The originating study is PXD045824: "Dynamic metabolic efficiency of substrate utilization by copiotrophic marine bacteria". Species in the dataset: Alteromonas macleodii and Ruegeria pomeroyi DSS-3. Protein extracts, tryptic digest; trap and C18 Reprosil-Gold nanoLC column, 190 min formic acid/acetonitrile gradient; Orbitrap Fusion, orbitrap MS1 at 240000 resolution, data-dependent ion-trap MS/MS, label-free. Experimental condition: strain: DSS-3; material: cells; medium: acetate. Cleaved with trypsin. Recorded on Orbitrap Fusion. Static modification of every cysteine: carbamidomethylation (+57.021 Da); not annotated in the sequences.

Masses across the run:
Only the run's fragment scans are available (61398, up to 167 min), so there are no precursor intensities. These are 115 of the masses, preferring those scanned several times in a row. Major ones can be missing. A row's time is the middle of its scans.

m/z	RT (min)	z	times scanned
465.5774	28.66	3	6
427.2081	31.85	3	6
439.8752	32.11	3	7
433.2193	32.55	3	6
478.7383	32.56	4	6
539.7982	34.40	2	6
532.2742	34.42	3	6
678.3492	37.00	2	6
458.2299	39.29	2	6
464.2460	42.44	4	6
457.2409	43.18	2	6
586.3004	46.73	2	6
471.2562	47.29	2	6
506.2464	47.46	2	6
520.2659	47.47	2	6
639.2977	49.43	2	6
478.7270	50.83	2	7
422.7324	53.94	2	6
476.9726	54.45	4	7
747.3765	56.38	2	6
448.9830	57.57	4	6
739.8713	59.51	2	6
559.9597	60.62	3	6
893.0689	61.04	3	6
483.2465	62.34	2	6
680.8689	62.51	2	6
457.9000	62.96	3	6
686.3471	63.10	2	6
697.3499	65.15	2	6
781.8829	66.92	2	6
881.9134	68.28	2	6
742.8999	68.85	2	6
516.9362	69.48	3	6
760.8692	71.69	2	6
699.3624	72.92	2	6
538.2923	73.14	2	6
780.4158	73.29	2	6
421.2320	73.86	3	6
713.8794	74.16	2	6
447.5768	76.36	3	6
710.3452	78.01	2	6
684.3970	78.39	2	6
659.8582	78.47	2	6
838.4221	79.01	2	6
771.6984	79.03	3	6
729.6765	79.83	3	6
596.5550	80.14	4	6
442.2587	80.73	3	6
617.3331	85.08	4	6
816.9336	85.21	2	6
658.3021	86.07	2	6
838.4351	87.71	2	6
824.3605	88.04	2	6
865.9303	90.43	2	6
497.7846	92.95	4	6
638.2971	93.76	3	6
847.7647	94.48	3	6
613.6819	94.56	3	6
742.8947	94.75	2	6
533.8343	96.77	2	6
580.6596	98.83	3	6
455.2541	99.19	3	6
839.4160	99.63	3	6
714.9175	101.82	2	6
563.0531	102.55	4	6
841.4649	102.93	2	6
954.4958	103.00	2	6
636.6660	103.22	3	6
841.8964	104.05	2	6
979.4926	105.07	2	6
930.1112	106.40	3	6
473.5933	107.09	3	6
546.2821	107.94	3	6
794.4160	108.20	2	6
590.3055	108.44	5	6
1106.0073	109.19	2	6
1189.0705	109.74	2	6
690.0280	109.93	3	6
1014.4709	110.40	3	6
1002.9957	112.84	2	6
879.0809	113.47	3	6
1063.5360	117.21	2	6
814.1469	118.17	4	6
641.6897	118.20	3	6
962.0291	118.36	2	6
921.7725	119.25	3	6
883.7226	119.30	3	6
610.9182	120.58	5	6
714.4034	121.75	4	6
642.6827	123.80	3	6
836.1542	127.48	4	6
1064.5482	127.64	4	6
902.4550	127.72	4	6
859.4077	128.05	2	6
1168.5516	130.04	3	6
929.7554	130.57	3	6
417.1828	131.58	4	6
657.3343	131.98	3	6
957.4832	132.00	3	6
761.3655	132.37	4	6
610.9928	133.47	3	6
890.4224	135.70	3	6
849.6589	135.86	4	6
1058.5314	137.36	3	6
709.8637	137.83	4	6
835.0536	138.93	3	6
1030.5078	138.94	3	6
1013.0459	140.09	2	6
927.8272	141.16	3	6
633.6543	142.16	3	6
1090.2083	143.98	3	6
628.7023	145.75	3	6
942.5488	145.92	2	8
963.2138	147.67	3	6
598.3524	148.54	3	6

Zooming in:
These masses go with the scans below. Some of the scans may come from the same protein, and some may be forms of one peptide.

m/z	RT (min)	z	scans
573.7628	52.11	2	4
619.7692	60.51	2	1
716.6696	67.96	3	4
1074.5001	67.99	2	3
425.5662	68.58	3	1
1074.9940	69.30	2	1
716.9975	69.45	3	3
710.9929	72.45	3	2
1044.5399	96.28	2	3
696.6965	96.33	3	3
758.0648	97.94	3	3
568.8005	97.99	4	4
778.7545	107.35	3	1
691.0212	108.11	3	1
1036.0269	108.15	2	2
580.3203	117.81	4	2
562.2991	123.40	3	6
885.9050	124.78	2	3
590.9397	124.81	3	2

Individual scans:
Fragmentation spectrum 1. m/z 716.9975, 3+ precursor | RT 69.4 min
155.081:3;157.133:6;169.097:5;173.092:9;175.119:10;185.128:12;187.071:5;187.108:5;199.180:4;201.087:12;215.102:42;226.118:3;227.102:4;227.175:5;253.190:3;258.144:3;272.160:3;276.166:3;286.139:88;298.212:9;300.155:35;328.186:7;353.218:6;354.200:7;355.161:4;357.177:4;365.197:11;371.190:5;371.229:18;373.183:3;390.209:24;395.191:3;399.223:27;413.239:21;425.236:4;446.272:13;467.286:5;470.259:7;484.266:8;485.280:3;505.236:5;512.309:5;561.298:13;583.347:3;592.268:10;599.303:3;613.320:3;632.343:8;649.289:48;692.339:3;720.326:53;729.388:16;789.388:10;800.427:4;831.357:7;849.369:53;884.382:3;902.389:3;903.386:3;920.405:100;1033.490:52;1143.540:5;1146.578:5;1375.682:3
Peak identities: 173.092 [a2]; 175.119 [y1]; 201.087 [b2]; 365.197 [y7^2]; 446.272 [y4]; 561.298 [y5]; 729.388 [y7]; 800.427 [y8]; 1375.682 [y13]
Sequence: AEEYGSHPTTFEAPADGTIR, probability 90%
Probably mixed in: VDALLAEAGSDNTR, charge 2, m/z 716.36; its peaks: 215.102 [b2]; 276.166 [y2]; 286.139 [b3]; 390.209 [y3]; 399.223 [b4]; 505.236 [y4]; 512.309 [b5]; 583.347 [b6]; 592.268 [y5]; 649.289 [y6]; 720.326 [y7]; 849.369 [y8]; 920.405 [y9]; 1033.490 [y10]; 1146.578 [y11]

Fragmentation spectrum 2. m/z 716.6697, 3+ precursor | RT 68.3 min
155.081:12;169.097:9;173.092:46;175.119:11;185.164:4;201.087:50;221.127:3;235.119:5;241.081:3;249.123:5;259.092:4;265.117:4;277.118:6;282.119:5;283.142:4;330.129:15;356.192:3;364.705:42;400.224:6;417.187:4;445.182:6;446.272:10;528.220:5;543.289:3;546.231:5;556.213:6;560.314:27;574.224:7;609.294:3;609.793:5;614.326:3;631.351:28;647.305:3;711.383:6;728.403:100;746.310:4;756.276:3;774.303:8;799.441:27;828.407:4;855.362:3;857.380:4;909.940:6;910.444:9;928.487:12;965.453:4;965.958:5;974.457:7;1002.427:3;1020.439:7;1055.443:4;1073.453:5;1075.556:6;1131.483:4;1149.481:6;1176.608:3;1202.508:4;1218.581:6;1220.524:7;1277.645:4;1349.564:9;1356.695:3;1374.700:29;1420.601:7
Peak identities: 169.097 [internal AP]; 173.092 [a2]; 175.119 [y1]; 201.087 [b2]; 221.127 [internal TF-28]; 235.119 [internal HP]; 241.081 [internal EE-18]; 249.123 [internal TF]; 259.092 [internal EE]; 277.118 [internal FE]; 282.119 [internal GSH]; 283.142 [internal PAN]; 330.129 [b3]; 356.192 [y7-17^2]; 364.705 [y7^2]; 400.224 [y8^2]; 445.182 [internal YGSH]; 446.272 [y4]; 528.220 [b10-18^2]; 543.289 [y5-17]; 560.314 [y5]; 614.326 [y6-17]; 631.351 [y6]; 647.305 [internal PTTFEA]; 711.383 [y7-17]; 728.403 [y7]; 746.310 [a7]; 774.303 [b7]; 799.441 [y8]; 828.407 [y16^2]; 909.940 [y17^2]; 910.444 [y17^2 13C]; 928.487 [y9]; 965.453 [y18-18^2]; 965.958 [y18-18^2 13C]; 974.457 [y18^2]; 1055.443 [b10-18]; 1073.453 [b10]; 1075.556 [y10]; 1176.608 [y11]; 1202.508 [b11-18]; 1220.524 [b11]; 1277.645 [y12]; 1349.564 [b12]; 1356.695 [y13-18]; 1374.700 [y13]; 1420.601 [b13]
Sequence: AEEYGSHPTTFEAPANGTIR, probability 99%

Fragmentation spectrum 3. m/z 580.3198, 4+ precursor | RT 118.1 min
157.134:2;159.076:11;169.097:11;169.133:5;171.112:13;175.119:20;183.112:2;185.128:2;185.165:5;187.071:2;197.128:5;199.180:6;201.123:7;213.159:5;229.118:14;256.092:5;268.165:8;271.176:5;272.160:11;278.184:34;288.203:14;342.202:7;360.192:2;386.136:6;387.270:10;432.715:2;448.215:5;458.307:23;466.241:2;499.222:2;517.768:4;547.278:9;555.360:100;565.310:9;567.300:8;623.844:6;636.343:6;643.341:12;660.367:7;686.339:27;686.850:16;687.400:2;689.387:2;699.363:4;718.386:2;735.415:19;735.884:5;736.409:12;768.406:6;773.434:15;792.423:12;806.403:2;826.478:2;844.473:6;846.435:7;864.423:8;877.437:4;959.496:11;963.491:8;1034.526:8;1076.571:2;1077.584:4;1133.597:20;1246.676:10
Peak identities: 159.076 [internal AS]; 169.097 [internal PA]; 169.133 [internal VP-28]; 171.112 [b2]; 175.119 [y1]; 185.165 [internal VI-28]; 187.071 [internal DA]; 197.128 [internal VP]; 201.123 [internal ID-28]; 213.159 [internal VI]; 229.118 [internal ID]; 268.165 [internal PAV]; 271.176 [y2-17]; 272.160 [b3]; 278.184 [y5^2]; 288.203 [y2]; 342.202 [internal IID]; 387.270 [y3]; 458.307 [y4]; 466.241 [internal TNLH]; 517.768 [b10^2]; 555.360 [y5]; 567.300 [b11^2]; 623.844 [b12^2]; 636.343 [b6]; 718.386 [b7-17]; 735.415 [b7]; 773.434 [y7]; 792.423 [y15^2]; 844.473 [y8]; 959.496 [y9]; 1034.526 [b10]; 1133.597 [b11]; 1246.676 [b12]
Sequence: GITNLHVPSDVIIDASMPAVIR, probability 99%

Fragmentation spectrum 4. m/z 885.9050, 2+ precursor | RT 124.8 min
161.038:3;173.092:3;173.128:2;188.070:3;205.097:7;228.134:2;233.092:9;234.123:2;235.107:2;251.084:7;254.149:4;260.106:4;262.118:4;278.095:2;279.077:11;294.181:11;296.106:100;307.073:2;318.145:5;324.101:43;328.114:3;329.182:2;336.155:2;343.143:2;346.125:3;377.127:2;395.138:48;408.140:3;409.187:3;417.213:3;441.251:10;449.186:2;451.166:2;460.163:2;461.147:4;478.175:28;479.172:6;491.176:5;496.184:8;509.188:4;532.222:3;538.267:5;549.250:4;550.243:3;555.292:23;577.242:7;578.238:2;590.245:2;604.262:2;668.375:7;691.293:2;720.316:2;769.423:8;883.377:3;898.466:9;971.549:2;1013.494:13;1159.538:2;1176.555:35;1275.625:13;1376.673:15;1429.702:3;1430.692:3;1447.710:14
Peak identities: 173.092 [internal AT]; 228.134 [internal IN]; 234.123 [internal NF-28]; 235.107 [internal YA]; 262.118 [internal NF]; 294.181 [y2]; 296.106 [a2]; 318.145 [internal YAT-18]; 324.101 [b2]; 328.114 [internal DET-18]; 329.182 [internal TIN]; 336.155 [internal YAT]; 346.125 [internal DET]; 377.127 [b3-18]; 395.138 [b3]; 408.140 [internal YDE]; 409.187 [internal NFF]; 441.251 [y3]; 478.175 [b4-18]; 496.184 [b4]; 509.188 [internal YDET]; 538.267 [y4-17]; 555.292 [y4]; 577.242 [b5-18]; 668.375 [y5]; 769.423 [y6]; 898.466 [y7]; 1013.494 [y8]; 1159.538 [y9-17]; 1176.555 [y9]; 1275.625 [y10]; 1376.673 [y11]; 1429.702 [y12-18]; 1430.692 [y12-17]; 1447.710 [y12]
Sequence: CYATVYDETINFFK, probability 99%

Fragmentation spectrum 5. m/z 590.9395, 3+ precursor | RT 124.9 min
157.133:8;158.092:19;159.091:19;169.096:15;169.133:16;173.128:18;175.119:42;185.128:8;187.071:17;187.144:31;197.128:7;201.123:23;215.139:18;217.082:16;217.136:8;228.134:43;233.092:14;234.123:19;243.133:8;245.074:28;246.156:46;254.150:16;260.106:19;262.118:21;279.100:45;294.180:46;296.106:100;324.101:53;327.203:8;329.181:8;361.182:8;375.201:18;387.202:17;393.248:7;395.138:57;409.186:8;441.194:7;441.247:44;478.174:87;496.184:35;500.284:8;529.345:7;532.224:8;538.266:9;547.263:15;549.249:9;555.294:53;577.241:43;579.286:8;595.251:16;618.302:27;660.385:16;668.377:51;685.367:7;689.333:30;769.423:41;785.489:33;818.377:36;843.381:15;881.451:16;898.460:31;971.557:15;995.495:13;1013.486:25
Same neutral mass as scan 4, in a different charge state and at about the same time. Shared peaks include scan 4's b4, y2, y3, y4, y5, y6, y7 and y8.
Peak identities: 173.128 [internal TV-28]; 187.144 [internal TI-28]; 197.128 [internal TI-18]; 201.123 [internal TV]; 215.139 [internal TI]; 217.082 [internal DE-28]; 228.134 [internal IN]; 234.123 [internal NF-28]; 245.074 [internal DE]; 262.118 [internal NF]; 294.180 [y2]; 296.106 [a2]; 324.101 [b2]; 329.181 [internal TIN]; 375.201 [internal INF]; 395.138 [b3]; 409.186 [internal NFF]; 441.247 [y3]; 478.174 [b4-18]; 496.184 [b4]; 538.266 [y4-17]; 555.294 [y4]; 577.241 [b5-18]; 595.251 [b5]; 668.377 [y5]; 769.423 [y6]; 898.460 [y7]; 1013.486 [y8]
Sequence: CYATVYDETINFFK, probability 99%

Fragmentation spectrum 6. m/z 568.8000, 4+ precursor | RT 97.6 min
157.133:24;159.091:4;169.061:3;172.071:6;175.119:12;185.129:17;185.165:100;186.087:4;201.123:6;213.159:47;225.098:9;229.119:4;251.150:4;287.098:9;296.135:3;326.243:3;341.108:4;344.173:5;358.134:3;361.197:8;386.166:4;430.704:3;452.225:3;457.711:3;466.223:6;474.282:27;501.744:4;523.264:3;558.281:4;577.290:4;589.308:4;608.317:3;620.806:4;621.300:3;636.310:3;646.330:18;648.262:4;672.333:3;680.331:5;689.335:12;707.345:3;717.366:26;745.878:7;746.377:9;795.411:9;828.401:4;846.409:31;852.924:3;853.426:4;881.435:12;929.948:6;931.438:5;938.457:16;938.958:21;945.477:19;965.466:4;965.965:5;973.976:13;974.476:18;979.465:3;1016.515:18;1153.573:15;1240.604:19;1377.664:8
Peak identities: 157.133 [internal LA-28]; 159.091 [W immonium]; 172.071 [internal NG]; 175.119 [y1]; 185.129 [internal LA]; 185.165 [a2]; 186.087 [internal AN]; 201.123 [internal VE-28]; 213.159 [b2]; 225.098 [internal HS]; 229.119 [internal VE]; 251.150 [internal LH]; 287.098 [internal NGD]; 296.135 [internal SHA]; 326.243 [b3]; 344.173 [y2-17]; 358.134 [internal ANGD]; 361.197 [y2]; 386.166 [internal NGDV]; 474.282 [y3]; 577.290 [y10^2]; 589.308 [y4]; 620.806 [y11^2]; 646.330 [y5]; 680.331 [y12-18^2]; 689.335 [y12^2]; 717.366 [y6]; 745.878 [y13^2]; 746.377 [y13^2 13C]; 795.411 [y14^2]; 828.401 [y7-18]; 846.409 [y7]; 852.924 [y15^2]; 853.426 [y15^2 13C]; 881.435 [y16^2]; 929.948 [y17-17^2]; 938.457 [y17^2]; 938.958 [y17^2 13C]; 945.477 [y8]; 965.466 [y18-17^2]; 965.965 [y18-17^2 13C]; 973.976 [y18^2]; 974.476 [y18^2 13C]; 1016.515 [y9]; 1153.573 [y10]; 1240.604 [y11]; 1377.664 [y12]
Sequence: IVLANGDVLHSHAVEAGDIWR, probability 99%

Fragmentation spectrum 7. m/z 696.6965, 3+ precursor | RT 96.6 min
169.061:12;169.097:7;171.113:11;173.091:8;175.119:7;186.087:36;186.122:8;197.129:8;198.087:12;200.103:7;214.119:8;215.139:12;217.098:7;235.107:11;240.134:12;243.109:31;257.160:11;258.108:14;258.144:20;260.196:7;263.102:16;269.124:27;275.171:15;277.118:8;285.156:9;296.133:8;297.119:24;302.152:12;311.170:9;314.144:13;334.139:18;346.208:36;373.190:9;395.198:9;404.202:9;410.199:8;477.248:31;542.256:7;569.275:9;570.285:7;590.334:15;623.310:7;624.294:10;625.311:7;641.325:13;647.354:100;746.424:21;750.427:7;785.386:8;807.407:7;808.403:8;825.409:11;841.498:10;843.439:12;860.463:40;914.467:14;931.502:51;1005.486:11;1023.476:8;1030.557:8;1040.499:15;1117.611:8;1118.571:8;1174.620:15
Peak identities: 169.061 [b2-17]; 171.113 [internal VA]; 173.091 [internal TA]; 186.087 [b2]; 186.122 [internal NV-28]; 200.103 [internal AQ]; 214.119 [internal NV]; 243.109 [b3]; 257.160 [y2-18]; 258.144 [y2-17]; 275.171 [y2]; 285.156 [internal VAN]; 296.133 [b4-18]; 297.119 [b4-17]; 302.152 [internal GLM]; 314.144 [b4]; 346.208 [y3]; 373.190 [internal GLMA]; 410.199 [b5-17]; 477.248 [y4]; 542.256 [b6]; 590.334 [y5]; 623.310 [b7-18]; 624.294 [b7-17]; 641.325 [b7]; 647.354 [y6]; 746.424 [y7]; 825.409 [b9-18]; 843.439 [y8-17]; 860.463 [y8]; 914.467 [b10]; 931.502 [y9]; 1040.499 [b12-18]; 1117.611 [y11]; 1174.620 [y12]
Sequence: ANGALDVTTAGSVANVGLMAQK, probability 99%

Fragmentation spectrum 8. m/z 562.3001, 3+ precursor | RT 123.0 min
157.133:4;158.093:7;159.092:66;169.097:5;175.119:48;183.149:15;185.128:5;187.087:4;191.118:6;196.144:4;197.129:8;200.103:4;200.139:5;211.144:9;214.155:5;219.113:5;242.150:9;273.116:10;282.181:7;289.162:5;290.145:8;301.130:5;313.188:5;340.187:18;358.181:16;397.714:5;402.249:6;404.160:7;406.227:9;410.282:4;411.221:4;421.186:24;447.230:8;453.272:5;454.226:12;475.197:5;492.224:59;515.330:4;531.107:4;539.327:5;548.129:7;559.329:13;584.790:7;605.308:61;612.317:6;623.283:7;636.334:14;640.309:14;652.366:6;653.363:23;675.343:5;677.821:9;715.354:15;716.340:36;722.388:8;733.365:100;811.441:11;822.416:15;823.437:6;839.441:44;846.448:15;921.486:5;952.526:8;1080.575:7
Peak identities: 157.133 [internal LA-28]; 158.093 [y1-17]; 159.092 [W immonium]; 169.097 [internal AP]; 175.119 [y1]; 183.149 [internal PI-28]; 185.128 [internal LA]; 197.129 [b4-17^2]; 200.139 [b2]; 211.144 [internal PI]; 214.155 [internal IQ-28]; 242.150 [internal IQ]; 273.116 [y2-17]; 282.181 [internal API]; 290.145 [y2]; 301.130 [internal NW]; 313.188 [internal QLA]; 340.187 [internal PIE]; 358.181 [y6-18^2]; 404.160 [y3-17]; 411.221 [b7-18^2]; 421.186 [y3]; 454.226 [internal PIEN]; 475.197 [y4-17]; 492.224 [y4]; 605.308 [y5]; 636.334 [b6-17]; 640.309 [internal PIENW]; 653.363 [b6]; 715.354 [y6-18]; 716.340 [y6-17]; 733.365 [y6]; 811.441 [a7]; 822.416 [b7-17]; 839.441 [b7]; 846.448 [y7]; 952.526 [b8]; 1080.575 [b9]
Sequence: KAPIENWIQLAMDR, probability 99%

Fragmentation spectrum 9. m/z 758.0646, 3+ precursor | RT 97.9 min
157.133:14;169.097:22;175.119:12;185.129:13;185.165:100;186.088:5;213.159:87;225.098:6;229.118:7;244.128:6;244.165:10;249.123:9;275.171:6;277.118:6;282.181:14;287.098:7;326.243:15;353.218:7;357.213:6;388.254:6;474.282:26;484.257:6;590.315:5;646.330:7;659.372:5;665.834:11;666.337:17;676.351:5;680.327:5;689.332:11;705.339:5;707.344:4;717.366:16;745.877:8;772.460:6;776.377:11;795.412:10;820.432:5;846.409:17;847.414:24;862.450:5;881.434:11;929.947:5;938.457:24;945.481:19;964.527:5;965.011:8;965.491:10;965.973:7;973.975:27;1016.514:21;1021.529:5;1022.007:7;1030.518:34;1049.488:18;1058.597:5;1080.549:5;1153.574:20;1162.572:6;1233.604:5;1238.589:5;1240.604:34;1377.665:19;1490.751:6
Same neutral mass as scan 6, at another charge and at about the same time. Recurring here: scan 6's y11, y12, y12^2, y13^2, y14^2, y16^2, y17^2 and y18^2.
Peak identities: 157.133 [internal LA-28]; 175.119 [y1]; 185.129 [internal LA]; 185.165 [a2]; 186.088 [internal AN]; 213.159 [b2]; 225.098 [internal HS]; 229.118 [internal VE]; 287.098 [internal NGD]; 326.243 [b3]; 474.282 [y3]; 646.330 [y5]; 680.327 [y12-18^2]; 689.332 [y12^2]; 717.366 [y6]; 745.877 [y13^2]; 795.412 [y14^2]; 846.409 [y7]; 881.434 [y16^2]; 929.947 [y17-17^2]; 938.457 [y17^2]; 945.481 [y8]; 973.975 [y18^2]; 1016.514 [y9]; 1022.007 [y19-17^2]; 1030.518 [y19^2]; 1153.574 [y10]; 1240.604 [y11]; 1377.665 [y12]; 1490.751 [y13]
Sequence: IVLANGDVLHSHAVEAGDIWR, probability 99%

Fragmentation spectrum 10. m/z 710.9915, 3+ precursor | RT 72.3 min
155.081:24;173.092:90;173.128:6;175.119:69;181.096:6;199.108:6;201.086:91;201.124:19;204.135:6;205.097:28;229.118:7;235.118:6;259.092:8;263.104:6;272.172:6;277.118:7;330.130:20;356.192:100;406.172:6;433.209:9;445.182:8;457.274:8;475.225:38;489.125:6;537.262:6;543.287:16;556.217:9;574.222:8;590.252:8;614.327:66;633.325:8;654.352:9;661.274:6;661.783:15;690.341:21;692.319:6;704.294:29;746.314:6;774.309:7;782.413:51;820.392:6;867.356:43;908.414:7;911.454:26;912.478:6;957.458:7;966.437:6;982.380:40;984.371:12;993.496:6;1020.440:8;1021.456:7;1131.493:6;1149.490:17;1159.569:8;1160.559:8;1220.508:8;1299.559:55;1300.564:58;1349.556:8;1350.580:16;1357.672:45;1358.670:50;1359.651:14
Against scan 2, the neutral mass is about 17.03 Da lighter. The peaks in common include scan 2's b2, b3, b7, b11, b12 and y1. Moved by the same mass, divided by the ion's charge: scan 2's y5 to 543.287, y6 to 614.327, y7^2 to 356.192, y8 to 782.413, y9 to 911.454.
Peak identities: 173.092 [a2]; 175.119 [y1]; 181.096 [internal PT-18]; 199.108 [internal PT]; 201.086 [b2]; 235.118 [internal HP]; 259.092 [internal EE]; 277.118 [internal FE]; 330.130 [b3]; 356.192 [y7^2]; 445.182 [internal YGSH]; 537.262 [internal PAN[Ammonia-loss]GTI]; 543.287 [y5]; 614.327 [y6]; 774.309 [b7]; 782.413 [y8]; 911.454 [y9]; 1021.456 [y19-18^2]; 1159.569 [y11]; 1220.508 [b11]; 1349.556 [b12]; 1357.672 [y13]; 1358.670 [y13 13C]
Sequence: AEEYGSHPTTFEAPAN[Ammonia-loss]GTIR, probability 70%; else another sequence or form, probability 30%

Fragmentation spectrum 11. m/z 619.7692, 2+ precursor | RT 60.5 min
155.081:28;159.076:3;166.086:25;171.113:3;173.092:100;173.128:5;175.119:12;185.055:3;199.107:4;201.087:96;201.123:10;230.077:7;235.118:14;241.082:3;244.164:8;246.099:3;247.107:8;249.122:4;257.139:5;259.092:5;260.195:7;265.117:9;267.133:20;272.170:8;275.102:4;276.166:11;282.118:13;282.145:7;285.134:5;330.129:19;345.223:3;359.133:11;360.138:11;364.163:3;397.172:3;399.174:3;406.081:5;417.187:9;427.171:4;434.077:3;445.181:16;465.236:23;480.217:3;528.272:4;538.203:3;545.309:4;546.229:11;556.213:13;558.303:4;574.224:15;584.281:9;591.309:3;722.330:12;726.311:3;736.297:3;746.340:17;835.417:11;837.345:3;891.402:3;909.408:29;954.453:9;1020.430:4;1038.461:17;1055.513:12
Relative to scan 2, the neutral mass is about 909.46 Da lighter. Shared peaks include scan 2's b2 and b3. Moved by the same mass: scan 2's y10 to 166.086 (y1 here), y13 to 465.236 (y4 here).
Peak identities: 166.086 [y1]; 171.113 [internal PT-28]; 173.092 [a2]; 199.107 [internal PT]; 201.087 [b2]; 235.118 [internal HP]; 241.082 [internal EE-18]; 249.122 [y2-18]; 259.092 [internal EE]; 267.133 [y2]; 282.118 [internal GSH]; 330.129 [b3]; 445.181 [internal YGSH]; 465.236 [y4]; 584.281 [y5-18]; 746.340 [y7]; 891.402 [y8-18]; 909.408 [y8]
Sequence: AEEYGSHPTTF, probability 99%

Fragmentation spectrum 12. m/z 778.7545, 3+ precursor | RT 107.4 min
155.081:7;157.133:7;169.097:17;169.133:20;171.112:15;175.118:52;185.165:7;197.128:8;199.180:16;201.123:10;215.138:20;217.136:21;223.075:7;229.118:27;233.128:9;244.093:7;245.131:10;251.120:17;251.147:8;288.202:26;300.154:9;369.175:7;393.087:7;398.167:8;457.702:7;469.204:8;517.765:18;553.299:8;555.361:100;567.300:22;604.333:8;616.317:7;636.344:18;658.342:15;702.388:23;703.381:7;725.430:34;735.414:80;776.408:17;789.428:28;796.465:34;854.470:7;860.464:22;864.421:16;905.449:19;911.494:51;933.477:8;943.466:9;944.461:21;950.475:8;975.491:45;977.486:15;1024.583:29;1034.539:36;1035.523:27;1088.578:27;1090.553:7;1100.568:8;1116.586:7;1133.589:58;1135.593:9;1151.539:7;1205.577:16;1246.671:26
Against scan 3, this peptide measures about 15.99 Da heavier. Recurring here: that scan's b7, b10^2, b11, b11^2, b12, y1, y2 and y5. Shifted by that mass: that scan's y7 to 789.428, y8 to 860.464, y9 to 975.491.
Peak identities: 169.097 [internal PA]; 169.133 [internal VP-28]; 171.112 [b2]; 175.118 [y1]; 197.128 [internal VP]; 201.123 [internal ID-28]; 215.138 [internal IT]; 229.118 [internal ID]; 251.147 [internal LH]; 288.202 [y2]; 300.154 [internal IDA]; 369.175 [b4-17]; 517.765 [b10^2]; 555.361 [y5]; 567.300 [b11^2]; 636.344 [b6]; 702.388 [y6]; 725.430 [y7-64]; 735.414 [b7]; 789.428 [y7]; 796.465 [y8-64]; 860.464 [y8]; 911.494 [y9-64]; 975.491 [y9]; 1024.583 [y10-64]; 1088.578 [y10]; 1133.589 [b11]; 1246.671 [b12]
Sequence: GITNLHVPSDVIIDASM[Oxidation]PAVIR, probability 99%

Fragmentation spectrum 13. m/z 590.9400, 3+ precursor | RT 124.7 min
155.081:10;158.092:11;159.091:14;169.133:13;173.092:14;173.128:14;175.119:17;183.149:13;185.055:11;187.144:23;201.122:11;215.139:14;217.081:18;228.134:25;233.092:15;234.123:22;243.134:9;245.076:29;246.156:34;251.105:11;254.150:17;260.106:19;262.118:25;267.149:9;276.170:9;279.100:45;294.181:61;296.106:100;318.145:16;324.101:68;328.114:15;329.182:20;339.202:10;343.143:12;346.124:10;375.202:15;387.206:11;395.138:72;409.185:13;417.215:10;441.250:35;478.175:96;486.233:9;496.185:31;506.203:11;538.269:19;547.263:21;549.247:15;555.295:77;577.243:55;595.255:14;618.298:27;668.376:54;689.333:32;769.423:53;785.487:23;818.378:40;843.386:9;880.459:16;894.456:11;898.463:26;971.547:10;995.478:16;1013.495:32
Same precursor as scan 5 and at about the same time. Recurring here: scan 5's b5, y2, y3, y4, y5, y6, y7 and y8.
Peak identities: 155.081 [internal AT-18]; 173.092 [internal AT]; 173.128 [internal TV-28]; 187.144 [internal TI-28]; 201.122 [internal TV]; 215.139 [internal TI]; 217.081 [internal DE-28]; 228.134 [internal IN]; 234.123 [internal NF-28]; 245.076 [internal DE]; 262.118 [internal NF]; 276.170 [y2-18]; 279.100 [internal YD]; 294.181 [y2]; 296.106 [a2]; 324.101 [b2]; 328.114 [internal DET-18]; 329.182 [internal TIN]; 346.124 [internal DET]; 375.202 [internal INF]; 395.138 [b3]; 409.185 [internal NFF]; 441.250 [y3]; 478.175 [b4-18]; 496.185 [b4]; 538.269 [y4-17]; 555.295 [y4]; 577.243 [b5-18]; 595.255 [b5]; 668.376 [y5]; 769.423 [y6]; 880.459 [y7-18]; 898.463 [y7]; 995.478 [y8-18]; 1013.495 [y8]
Sequence: CYATVYDETINFFK, probability 99%

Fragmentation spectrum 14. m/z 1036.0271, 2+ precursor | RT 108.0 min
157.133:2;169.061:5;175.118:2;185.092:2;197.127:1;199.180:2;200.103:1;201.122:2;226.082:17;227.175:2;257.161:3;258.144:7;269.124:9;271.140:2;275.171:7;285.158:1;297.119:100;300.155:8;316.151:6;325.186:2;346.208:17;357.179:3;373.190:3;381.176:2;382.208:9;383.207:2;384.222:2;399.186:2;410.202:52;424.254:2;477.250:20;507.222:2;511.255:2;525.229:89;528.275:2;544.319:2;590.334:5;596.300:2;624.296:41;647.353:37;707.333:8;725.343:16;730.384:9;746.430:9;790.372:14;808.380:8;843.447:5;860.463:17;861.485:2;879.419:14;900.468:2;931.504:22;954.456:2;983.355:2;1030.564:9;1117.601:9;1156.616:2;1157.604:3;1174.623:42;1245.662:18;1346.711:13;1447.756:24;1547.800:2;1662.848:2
Against scan 7, the neutral mass is about 17.03 Da lighter. Recurring here: that scan's y3, y4, y5, y6, y8, y9, y11 and y12. Shifted by that mass: scan 7's b2 to 169.061, b3 to 226.082, b4 to 297.119, b6 to 525.229, b7 to 624.296.
Peak identities: 169.061 [b2]; 200.103 [internal AQ]; 201.122 [internal VT]; 226.082 [b3]; 257.161 [y2-18]; 258.144 [y2-17]; 269.124 [a4]; 271.140 [internal NVG]; 275.171 [y2]; 297.119 [b4]; 300.155 [internal ALD]; 316.151 [internal DVT]; 346.208 [y3]; 357.179 [internal GALD]; 373.190 [internal GLMA]; 382.208 [a5]; 384.222 [internal VANV]; 410.202 [b5]; 477.250 [y4]; 507.222 [b6-18]; 525.229 [b6]; 590.334 [y5]; 596.300 [a7]; 624.296 [b7]; 647.353 [y6]; 707.333 [b8-18]; 725.343 [b8]; 808.380 [b9-18]; 860.463 [y8]; 879.419 [b10-18]; 931.504 [y9]; 954.456 [b11]; 1030.564 [y10]; 1117.601 [y11]; 1156.616 [y12-18]; 1157.604 [y12-17]; 1174.623 [y12]; 1245.662 [y13]; 1346.711 [y14]; 1447.756 [y15]
Sequence: AN[Ammonia-loss]GALDVTTAGSVANVGLMAQK, probability 75%; else another sequence or form, probability 25%

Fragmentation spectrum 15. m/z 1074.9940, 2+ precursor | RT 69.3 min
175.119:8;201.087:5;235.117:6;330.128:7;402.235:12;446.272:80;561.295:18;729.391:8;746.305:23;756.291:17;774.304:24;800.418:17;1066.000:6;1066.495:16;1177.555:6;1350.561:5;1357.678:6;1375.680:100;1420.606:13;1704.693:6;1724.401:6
The same neutral mass as scan 1, at another charge and at about the same time. The peaks in common include that scan's b2, y1, y4, y5, y7, y8 and y13.
Peak identities: 175.119 [y1]; 201.087 [b2]; 235.117 [internal HP]; 330.128 [b3]; 446.272 [y4]; 561.295 [y5]; 729.391 [y7]; 746.305 [a7]; 756.291 [b7-18]; 774.304 [b7]; 800.418 [y8]; 1066.000 [prec-18^2]; 1066.495 [prec-17^2]; 1357.678 [y13-18]; 1375.680 [y13]; 1420.606 [b13]
Sequence: AEEYGSHPTTFEAPADGTIR, probability 90%

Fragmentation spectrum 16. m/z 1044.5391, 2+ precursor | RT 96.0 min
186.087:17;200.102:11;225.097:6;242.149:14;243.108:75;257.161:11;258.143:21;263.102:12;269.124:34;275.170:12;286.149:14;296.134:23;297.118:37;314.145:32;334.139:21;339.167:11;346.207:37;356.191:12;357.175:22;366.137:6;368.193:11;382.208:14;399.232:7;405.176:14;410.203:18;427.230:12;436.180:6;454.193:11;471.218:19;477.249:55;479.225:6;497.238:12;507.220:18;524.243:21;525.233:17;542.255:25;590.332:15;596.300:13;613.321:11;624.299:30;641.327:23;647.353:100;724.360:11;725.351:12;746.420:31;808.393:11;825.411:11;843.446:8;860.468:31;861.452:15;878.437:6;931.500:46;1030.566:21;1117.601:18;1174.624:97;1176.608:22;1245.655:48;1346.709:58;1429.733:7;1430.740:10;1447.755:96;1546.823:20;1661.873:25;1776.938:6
Same neutral mass as scan 7, in a different charge state. The peaks in common include that scan's y4, y5, y6, y7, y8, y9, y11 and y12.
Peak identities: 186.087 [b2]; 200.102 [internal AQ]; 225.097 [b3-18]; 242.149 [internal GAL]; 243.108 [b3]; 257.161 [y2-18]; 258.143 [y2-17]; 275.170 [y2]; 286.149 [a4]; 296.134 [b4-18]; 297.118 [b4-17]; 314.145 [b4]; 346.207 [y3]; 356.191 [internal NGAL]; 357.175 [internal GALD]; 399.232 [a5]; 410.203 [b5-17]; 427.230 [b5]; 477.249 [y4]; 524.243 [b6-18]; 525.233 [b6-17]; 542.255 [b6]; 590.332 [y5]; 624.299 [b7-17]; 641.327 [b7]; 647.353 [y6]; 724.360 [b8-18]; 725.351 [b8-17]; 746.420 [y7]; 825.411 [b9-18]; 843.446 [y8-17]; 860.468 [y8]; 931.500 [y9]; 1030.566 [y10]; 1117.601 [y11]; 1174.624 [y12]; 1245.655 [y13]; 1346.709 [y14]; 1429.733 [y15-18]; 1430.740 [y15-17]; 1447.755 [y15]; 1546.823 [y16]
Sequence: ANGALDVTTAGSVANVGLMAQK, probability 98%

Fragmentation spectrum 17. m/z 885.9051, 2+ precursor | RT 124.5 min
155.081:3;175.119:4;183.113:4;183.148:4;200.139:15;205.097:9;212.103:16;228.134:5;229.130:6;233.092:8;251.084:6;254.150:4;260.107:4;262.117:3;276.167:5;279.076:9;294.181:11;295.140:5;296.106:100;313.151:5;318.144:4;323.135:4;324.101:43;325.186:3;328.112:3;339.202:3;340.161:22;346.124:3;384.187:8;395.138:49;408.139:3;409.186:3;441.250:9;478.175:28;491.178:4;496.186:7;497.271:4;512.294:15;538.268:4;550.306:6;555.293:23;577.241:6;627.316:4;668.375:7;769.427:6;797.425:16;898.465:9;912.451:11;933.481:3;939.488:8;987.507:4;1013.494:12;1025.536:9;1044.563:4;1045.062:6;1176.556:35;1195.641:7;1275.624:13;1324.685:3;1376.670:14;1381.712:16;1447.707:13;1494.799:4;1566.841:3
The same precursor as scan 4 and at about the same time. The peaks in common include scan 4's y5, y6, y7, y8, y9, y10, y11 and y12.
Peak identities: 200.139 [internal IN-28]; 228.134 [internal IN]; 262.117 [internal NF]; 294.181 [y2]; 296.106 [a2]; 324.101 [b2]; 328.112 [internal DET-18]; 346.124 [internal DET]; 395.138 [b3]; 408.139 [internal YDE]; 409.186 [internal NFF]; 441.250 [y3]; 478.175 [b4-18]; 496.186 [b4]; 538.268 [y4-17]; 555.293 [y4]; 577.241 [b5-18]; 668.375 [y5]; 769.427 [y6]; 898.465 [y7]; 1013.494 [y8]; 1176.556 [y9]; 1275.624 [y10]; 1376.670 [y11]; 1447.707 [y12]
Sequence: CYATVYDETINFFK, probability 99%

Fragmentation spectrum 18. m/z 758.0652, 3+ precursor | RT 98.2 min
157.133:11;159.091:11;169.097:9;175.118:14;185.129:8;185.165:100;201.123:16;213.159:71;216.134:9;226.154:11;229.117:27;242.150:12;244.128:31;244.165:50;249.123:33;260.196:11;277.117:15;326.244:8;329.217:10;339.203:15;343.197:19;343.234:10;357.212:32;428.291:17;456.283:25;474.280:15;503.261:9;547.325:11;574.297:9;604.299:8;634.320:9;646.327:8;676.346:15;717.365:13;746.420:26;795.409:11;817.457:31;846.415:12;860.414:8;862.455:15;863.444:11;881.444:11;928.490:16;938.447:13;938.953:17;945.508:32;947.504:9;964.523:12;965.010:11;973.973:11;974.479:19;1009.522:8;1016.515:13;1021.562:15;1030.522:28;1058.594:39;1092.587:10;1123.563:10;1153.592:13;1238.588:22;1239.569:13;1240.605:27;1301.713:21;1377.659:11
Same precursor as scan 9 and at about the same time. The peaks in common include that scan's y9, y11, y12, y14^2, y16^2, y17^2, y18^2 and y19^2.
Peak identities: 159.091 [W immonium]; 175.118 [y1]; 185.165 [a2]; 213.159 [b2]; 326.244 [b3]; 474.280 [y3]; 646.327 [y5]; 717.365 [y6]; 795.409 [y14^2]; 846.415 [y7]; 881.444 [y16^2]; 938.447 [y17^2]; 938.953 [y17^2 13C]; 947.504 [b19-18^2]; 973.973 [y18^2]; 974.479 [y18^2 13C]; 1016.515 [y9]; 1030.522 [y19^2]; 1240.605 [y11]; 1377.659 [y12]
Sequence: IVLANGDVLHSHAVEAGDIWR, probability 99%
Probably mixed in: VISGVIQAGAAGFVPK, charge 2, m/z 757.44; its peaks: 244.165 [y2]; 343.234 [y3]; 357.212 [b4]; 456.283 [b5]; 547.325 [y5]; 746.420 [y8]; 817.457 [y9]; 945.508 [y10]; 1058.594 [y11]; 1301.713 [y14]

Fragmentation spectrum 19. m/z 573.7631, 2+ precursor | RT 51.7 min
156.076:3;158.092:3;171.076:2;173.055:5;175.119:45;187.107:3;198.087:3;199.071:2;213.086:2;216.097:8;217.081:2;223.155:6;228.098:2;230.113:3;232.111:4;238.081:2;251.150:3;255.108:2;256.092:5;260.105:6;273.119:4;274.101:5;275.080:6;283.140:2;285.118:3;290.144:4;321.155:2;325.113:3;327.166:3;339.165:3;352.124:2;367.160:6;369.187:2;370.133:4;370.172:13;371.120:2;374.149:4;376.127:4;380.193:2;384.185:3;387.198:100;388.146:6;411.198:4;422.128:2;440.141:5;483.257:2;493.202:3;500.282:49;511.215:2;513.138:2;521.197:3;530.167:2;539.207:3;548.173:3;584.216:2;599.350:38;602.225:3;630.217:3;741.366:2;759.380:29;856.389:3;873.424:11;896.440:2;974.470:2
Peak identities: 158.092 [y1-17]; 173.055 [b2]; 175.119 [y1]; 198.087 [internal TN-18]; 199.071 [internal DT-18]; 213.086 [internal PD]; 216.097 [internal TN]; 217.081 [internal DT]; 232.111 [internal CV-28]; 256.092 [b3-18]; 260.105 [internal CV]; 273.119 [y2-17]; 274.101 [b3]; 275.080 [internal NC]; 290.144 [y2]; 369.187 [y3-18]; 370.133 [b4-18]; 370.172 [y3-17]; 371.120 [b4-17]; 374.149 [internal NCV]; 376.127 [internal TNC]; 380.193 [y6^2]; 387.198 [y3]; 388.146 [b4]; 483.257 [y4-17]; 500.282 [y4]; 530.167 [b5-18]; 548.173 [b5]; 599.350 [y5]; 630.217 [b6-17]; 741.366 [y6-18]; 759.380 [y6]; 856.389 [y7-17]; 873.424 [y7]; 974.470 [y8]
Sequence: GDTNCVIPDR, probability 99%

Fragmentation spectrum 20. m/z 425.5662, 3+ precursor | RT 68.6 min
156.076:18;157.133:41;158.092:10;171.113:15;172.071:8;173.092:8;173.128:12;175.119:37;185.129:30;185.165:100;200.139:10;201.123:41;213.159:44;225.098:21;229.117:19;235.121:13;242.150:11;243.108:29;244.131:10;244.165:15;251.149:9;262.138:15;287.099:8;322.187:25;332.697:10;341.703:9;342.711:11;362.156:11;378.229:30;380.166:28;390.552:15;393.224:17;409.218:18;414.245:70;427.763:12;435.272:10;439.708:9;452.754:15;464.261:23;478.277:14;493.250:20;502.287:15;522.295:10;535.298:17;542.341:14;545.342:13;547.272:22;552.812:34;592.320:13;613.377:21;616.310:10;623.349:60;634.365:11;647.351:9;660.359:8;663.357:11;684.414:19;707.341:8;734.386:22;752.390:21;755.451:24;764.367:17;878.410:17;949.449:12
Against scan 6, the neutral mass is about 997.49 Da lighter. Recurring here: that scan's b2. Moved by the same mass, divided by the ion's charge: that scan's y10 to 156.076 (y1 here), y11 to 243.108 (y2 here), y12 to 380.166 (y3 here), y17^2 to 439.708 (y8^2 here).
Peak identities: 156.076 [y1]; 185.165 [a2]; 213.159 [b2]; 225.098 [y2-18]; 243.108 [y2]; 287.099 [internal NGD]; 362.156 [y3-18]; 380.166 [y3]; 439.708 [y8^2]; 493.250 [y4]; 592.320 [y5]; 707.341 [y6]; 764.367 [y7]; 878.410 [y8]; 949.449 [y9]
Sequence: IVLANGDVLHSH, probability 99%

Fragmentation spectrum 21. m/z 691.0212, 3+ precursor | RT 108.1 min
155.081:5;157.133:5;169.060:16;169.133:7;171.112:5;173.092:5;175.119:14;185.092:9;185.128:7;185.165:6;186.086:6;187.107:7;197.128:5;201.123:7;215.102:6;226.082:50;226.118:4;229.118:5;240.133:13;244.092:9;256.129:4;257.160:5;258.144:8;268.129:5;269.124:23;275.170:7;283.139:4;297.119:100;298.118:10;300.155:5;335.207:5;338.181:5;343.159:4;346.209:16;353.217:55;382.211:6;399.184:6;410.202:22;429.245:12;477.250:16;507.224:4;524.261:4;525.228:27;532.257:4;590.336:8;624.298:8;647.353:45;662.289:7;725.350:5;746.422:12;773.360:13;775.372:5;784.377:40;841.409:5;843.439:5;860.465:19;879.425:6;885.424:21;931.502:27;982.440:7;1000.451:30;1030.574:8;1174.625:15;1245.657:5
Against scan 16, this peptide measures about 17.02 Da lighter. Recurring here: scan 16's y5, y6, y7, y8, y9, y10, y12 and y13. Shifted by that mass: scan 16's b2 to 169.060, b3 to 226.082, b4 to 297.119, b5 to 410.202, b6 to 525.228.
Peak identities: 155.081 [internal TA-18]; 157.133 [internal AL-28]; 169.060 [b2]; 171.112 [internal VA]; 173.092 [internal TA]; 185.128 [internal AL]; 186.086 [internal AN]; 187.107 [internal SV]; 201.123 [internal VT]; 215.102 [internal DV]; 226.082 [b3]; 229.118 [internal LD]; 257.160 [y2-18]; 258.144 [y2-17]; 269.124 [a4]; 275.170 [y2]; 297.119 [b4]; 300.155 [internal ALD]; 346.209 [y3]; 410.202 [b5]; 477.250 [y4]; 507.224 [b6-18]; 525.228 [b6]; 590.336 [y5]; 624.298 [b7]; 647.353 [y6]; 725.350 [b8]; 746.422 [y7]; 843.439 [y8-17]; 860.465 [y8]; 879.425 [b10-18]; 931.502 [y9]; 1030.574 [y10]; 1174.625 [y12]; 1245.657 [y13]
Sequence: AN[Ammonia-loss]GALDVTTAGSVANVGLMAQK, probability 70%; else another sequence or form, probability 30%

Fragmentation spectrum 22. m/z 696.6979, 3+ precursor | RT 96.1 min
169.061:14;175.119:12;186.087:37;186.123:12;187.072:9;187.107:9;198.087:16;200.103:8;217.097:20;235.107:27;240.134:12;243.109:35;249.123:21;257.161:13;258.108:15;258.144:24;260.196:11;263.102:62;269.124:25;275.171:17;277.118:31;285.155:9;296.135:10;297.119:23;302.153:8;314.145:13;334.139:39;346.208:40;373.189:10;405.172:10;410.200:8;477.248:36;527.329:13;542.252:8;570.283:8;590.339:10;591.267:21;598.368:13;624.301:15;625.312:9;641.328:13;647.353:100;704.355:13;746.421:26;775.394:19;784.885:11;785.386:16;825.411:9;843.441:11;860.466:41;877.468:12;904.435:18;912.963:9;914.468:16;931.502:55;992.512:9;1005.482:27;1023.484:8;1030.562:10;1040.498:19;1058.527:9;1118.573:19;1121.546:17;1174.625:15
The same precursor as scan 7. The peaks in common include that scan's y2, y3, y4, y6, y7, y8, y9 and y12.
Peak identities: 169.061 [b2-17]; 186.087 [b2]; 187.107 [internal SV]; 200.103 [internal AQ]; 243.109 [b3]; 257.161 [y2-18]; 258.144 [y2-17]; 275.171 [y2]; 285.155 [internal VAN]; 296.135 [b4-18]; 297.119 [b4-17]; 302.153 [internal GLM]; 314.145 [b4]; 346.208 [y3]; 373.189 [internal GLMA]; 410.200 [b5-17]; 477.248 [y4]; 542.252 [b6]; 624.301 [b7-17]; 641.328 [b7]; 647.353 [y6]; 746.421 [y7]; 825.411 [b9-18]; 843.441 [y8-17]; 860.466 [y8]; 931.502 [y9]; 1030.562 [y10]; 1040.498 [b12-18]; 1174.625 [y12]
Sequence: ANGALDVTTAGSVANVGLMAQK, probability 99%

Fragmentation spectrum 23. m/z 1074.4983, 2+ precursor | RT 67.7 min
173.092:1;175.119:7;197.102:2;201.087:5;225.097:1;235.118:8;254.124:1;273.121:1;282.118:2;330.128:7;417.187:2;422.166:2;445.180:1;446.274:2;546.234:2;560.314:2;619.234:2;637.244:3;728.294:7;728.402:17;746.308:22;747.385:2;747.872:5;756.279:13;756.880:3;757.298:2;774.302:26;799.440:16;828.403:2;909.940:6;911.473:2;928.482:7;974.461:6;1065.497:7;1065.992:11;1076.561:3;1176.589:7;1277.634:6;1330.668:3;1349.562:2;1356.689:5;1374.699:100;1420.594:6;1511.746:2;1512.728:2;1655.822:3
Same neutral mass as scan 2, at another charge. The peaks in common include that scan's y8, y9, y11, y12, y13, y16^2, y17^2 and y18^2.
Peak identities: 173.092 [a2]; 175.119 [y1]; 197.102 [internal SH-28]; 201.087 [b2]; 225.097 [internal SH]; 235.118 [internal HP]; 273.121 [internal NGT]; 282.118 [internal GSH]; 330.128 [b3]; 445.180 [internal YGSH]; 446.274 [y4]; 560.314 [y5]; 619.234 [b6-18]; 637.244 [b6]; 728.402 [y7]; 746.308 [a7]; 747.872 [y14-17^2]; 774.302 [b7]; 799.440 [y8]; 828.403 [y16^2]; 909.940 [y17^2]; 928.482 [y9]; 974.461 [y18^2]; 1065.497 [prec-18^2]; 1065.992 [prec-17^2]; 1176.589 [y11]; 1277.634 [y12]; 1349.562 [b12]; 1356.689 [y13-18]; 1374.699 [y13]; 1420.594 [b13]; 1511.746 [y14]; 1655.822 [y16]
Sequence: AEEYGSHPTTFEAPANGTIR, probability 99%

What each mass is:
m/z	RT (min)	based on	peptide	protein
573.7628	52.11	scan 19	GDTNCVIPDR	icd
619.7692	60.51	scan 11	AEEYGSHPTTF	icd
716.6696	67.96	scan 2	AEEYGSHPTTFEAPANGTIR	icd
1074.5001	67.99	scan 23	AEEYGSHPTTFEAPANGTIR	icd
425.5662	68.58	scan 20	IVLANGDVLHSH	icd
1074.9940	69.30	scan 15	AEEYGSHPTTFEAPADGTIR	icd (or a close relative)
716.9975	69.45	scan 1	AEEYGSHPTTFEAPADGTIR	icd (or a close relative)
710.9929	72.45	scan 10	AEEYGSHPTTFEAPAN[Ammonia-loss]GTIR (uncertain)	icd, if the peptide is right
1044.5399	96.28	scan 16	ANGALDVTTAGSVANVGLMAQK	icd
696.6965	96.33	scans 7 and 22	ANGALDVTTAGSVANVGLMAQK	icd
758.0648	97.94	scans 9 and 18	IVLANGDVLHSHAVEAGDIWR	icd
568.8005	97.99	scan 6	IVLANGDVLHSHAVEAGDIWR	icd
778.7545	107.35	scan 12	GITNLHVPSDVIIDASM[Oxidation]PAVIR	icd
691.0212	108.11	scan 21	AN[Ammonia-loss]GALDVTTAGSVANVGLMAQK (uncertain)	icd, if the peptide is right
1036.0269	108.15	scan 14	AN[Ammonia-loss]GALDVTTAGSVANVGLMAQK (uncertain)	icd, if the peptide is right
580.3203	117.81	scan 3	GITNLHVPSDVIIDASMPAVIR	icd
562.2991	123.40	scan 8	KAPIENWIQLAMDR	icd
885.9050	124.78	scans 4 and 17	CYATVYDETINFFK	icd
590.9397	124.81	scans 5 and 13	CYATVYDETINFFK	icd

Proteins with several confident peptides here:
- Scans 1, 2, 3, 4, 5, 6, 7, 8, 9, 11, 12, 13, 15, 16, 17, 18, 19, 20, 22 and 23: 10 peptides of Isocitrate dehydrogenase [NADP] (icd, Q5LKR6). These scans cover residues 337-358, 371-457 and 463-476 of its 737 residues. 1 of the peptides could also come from a close relative. Scans 10, 14 and 21 may belong here too.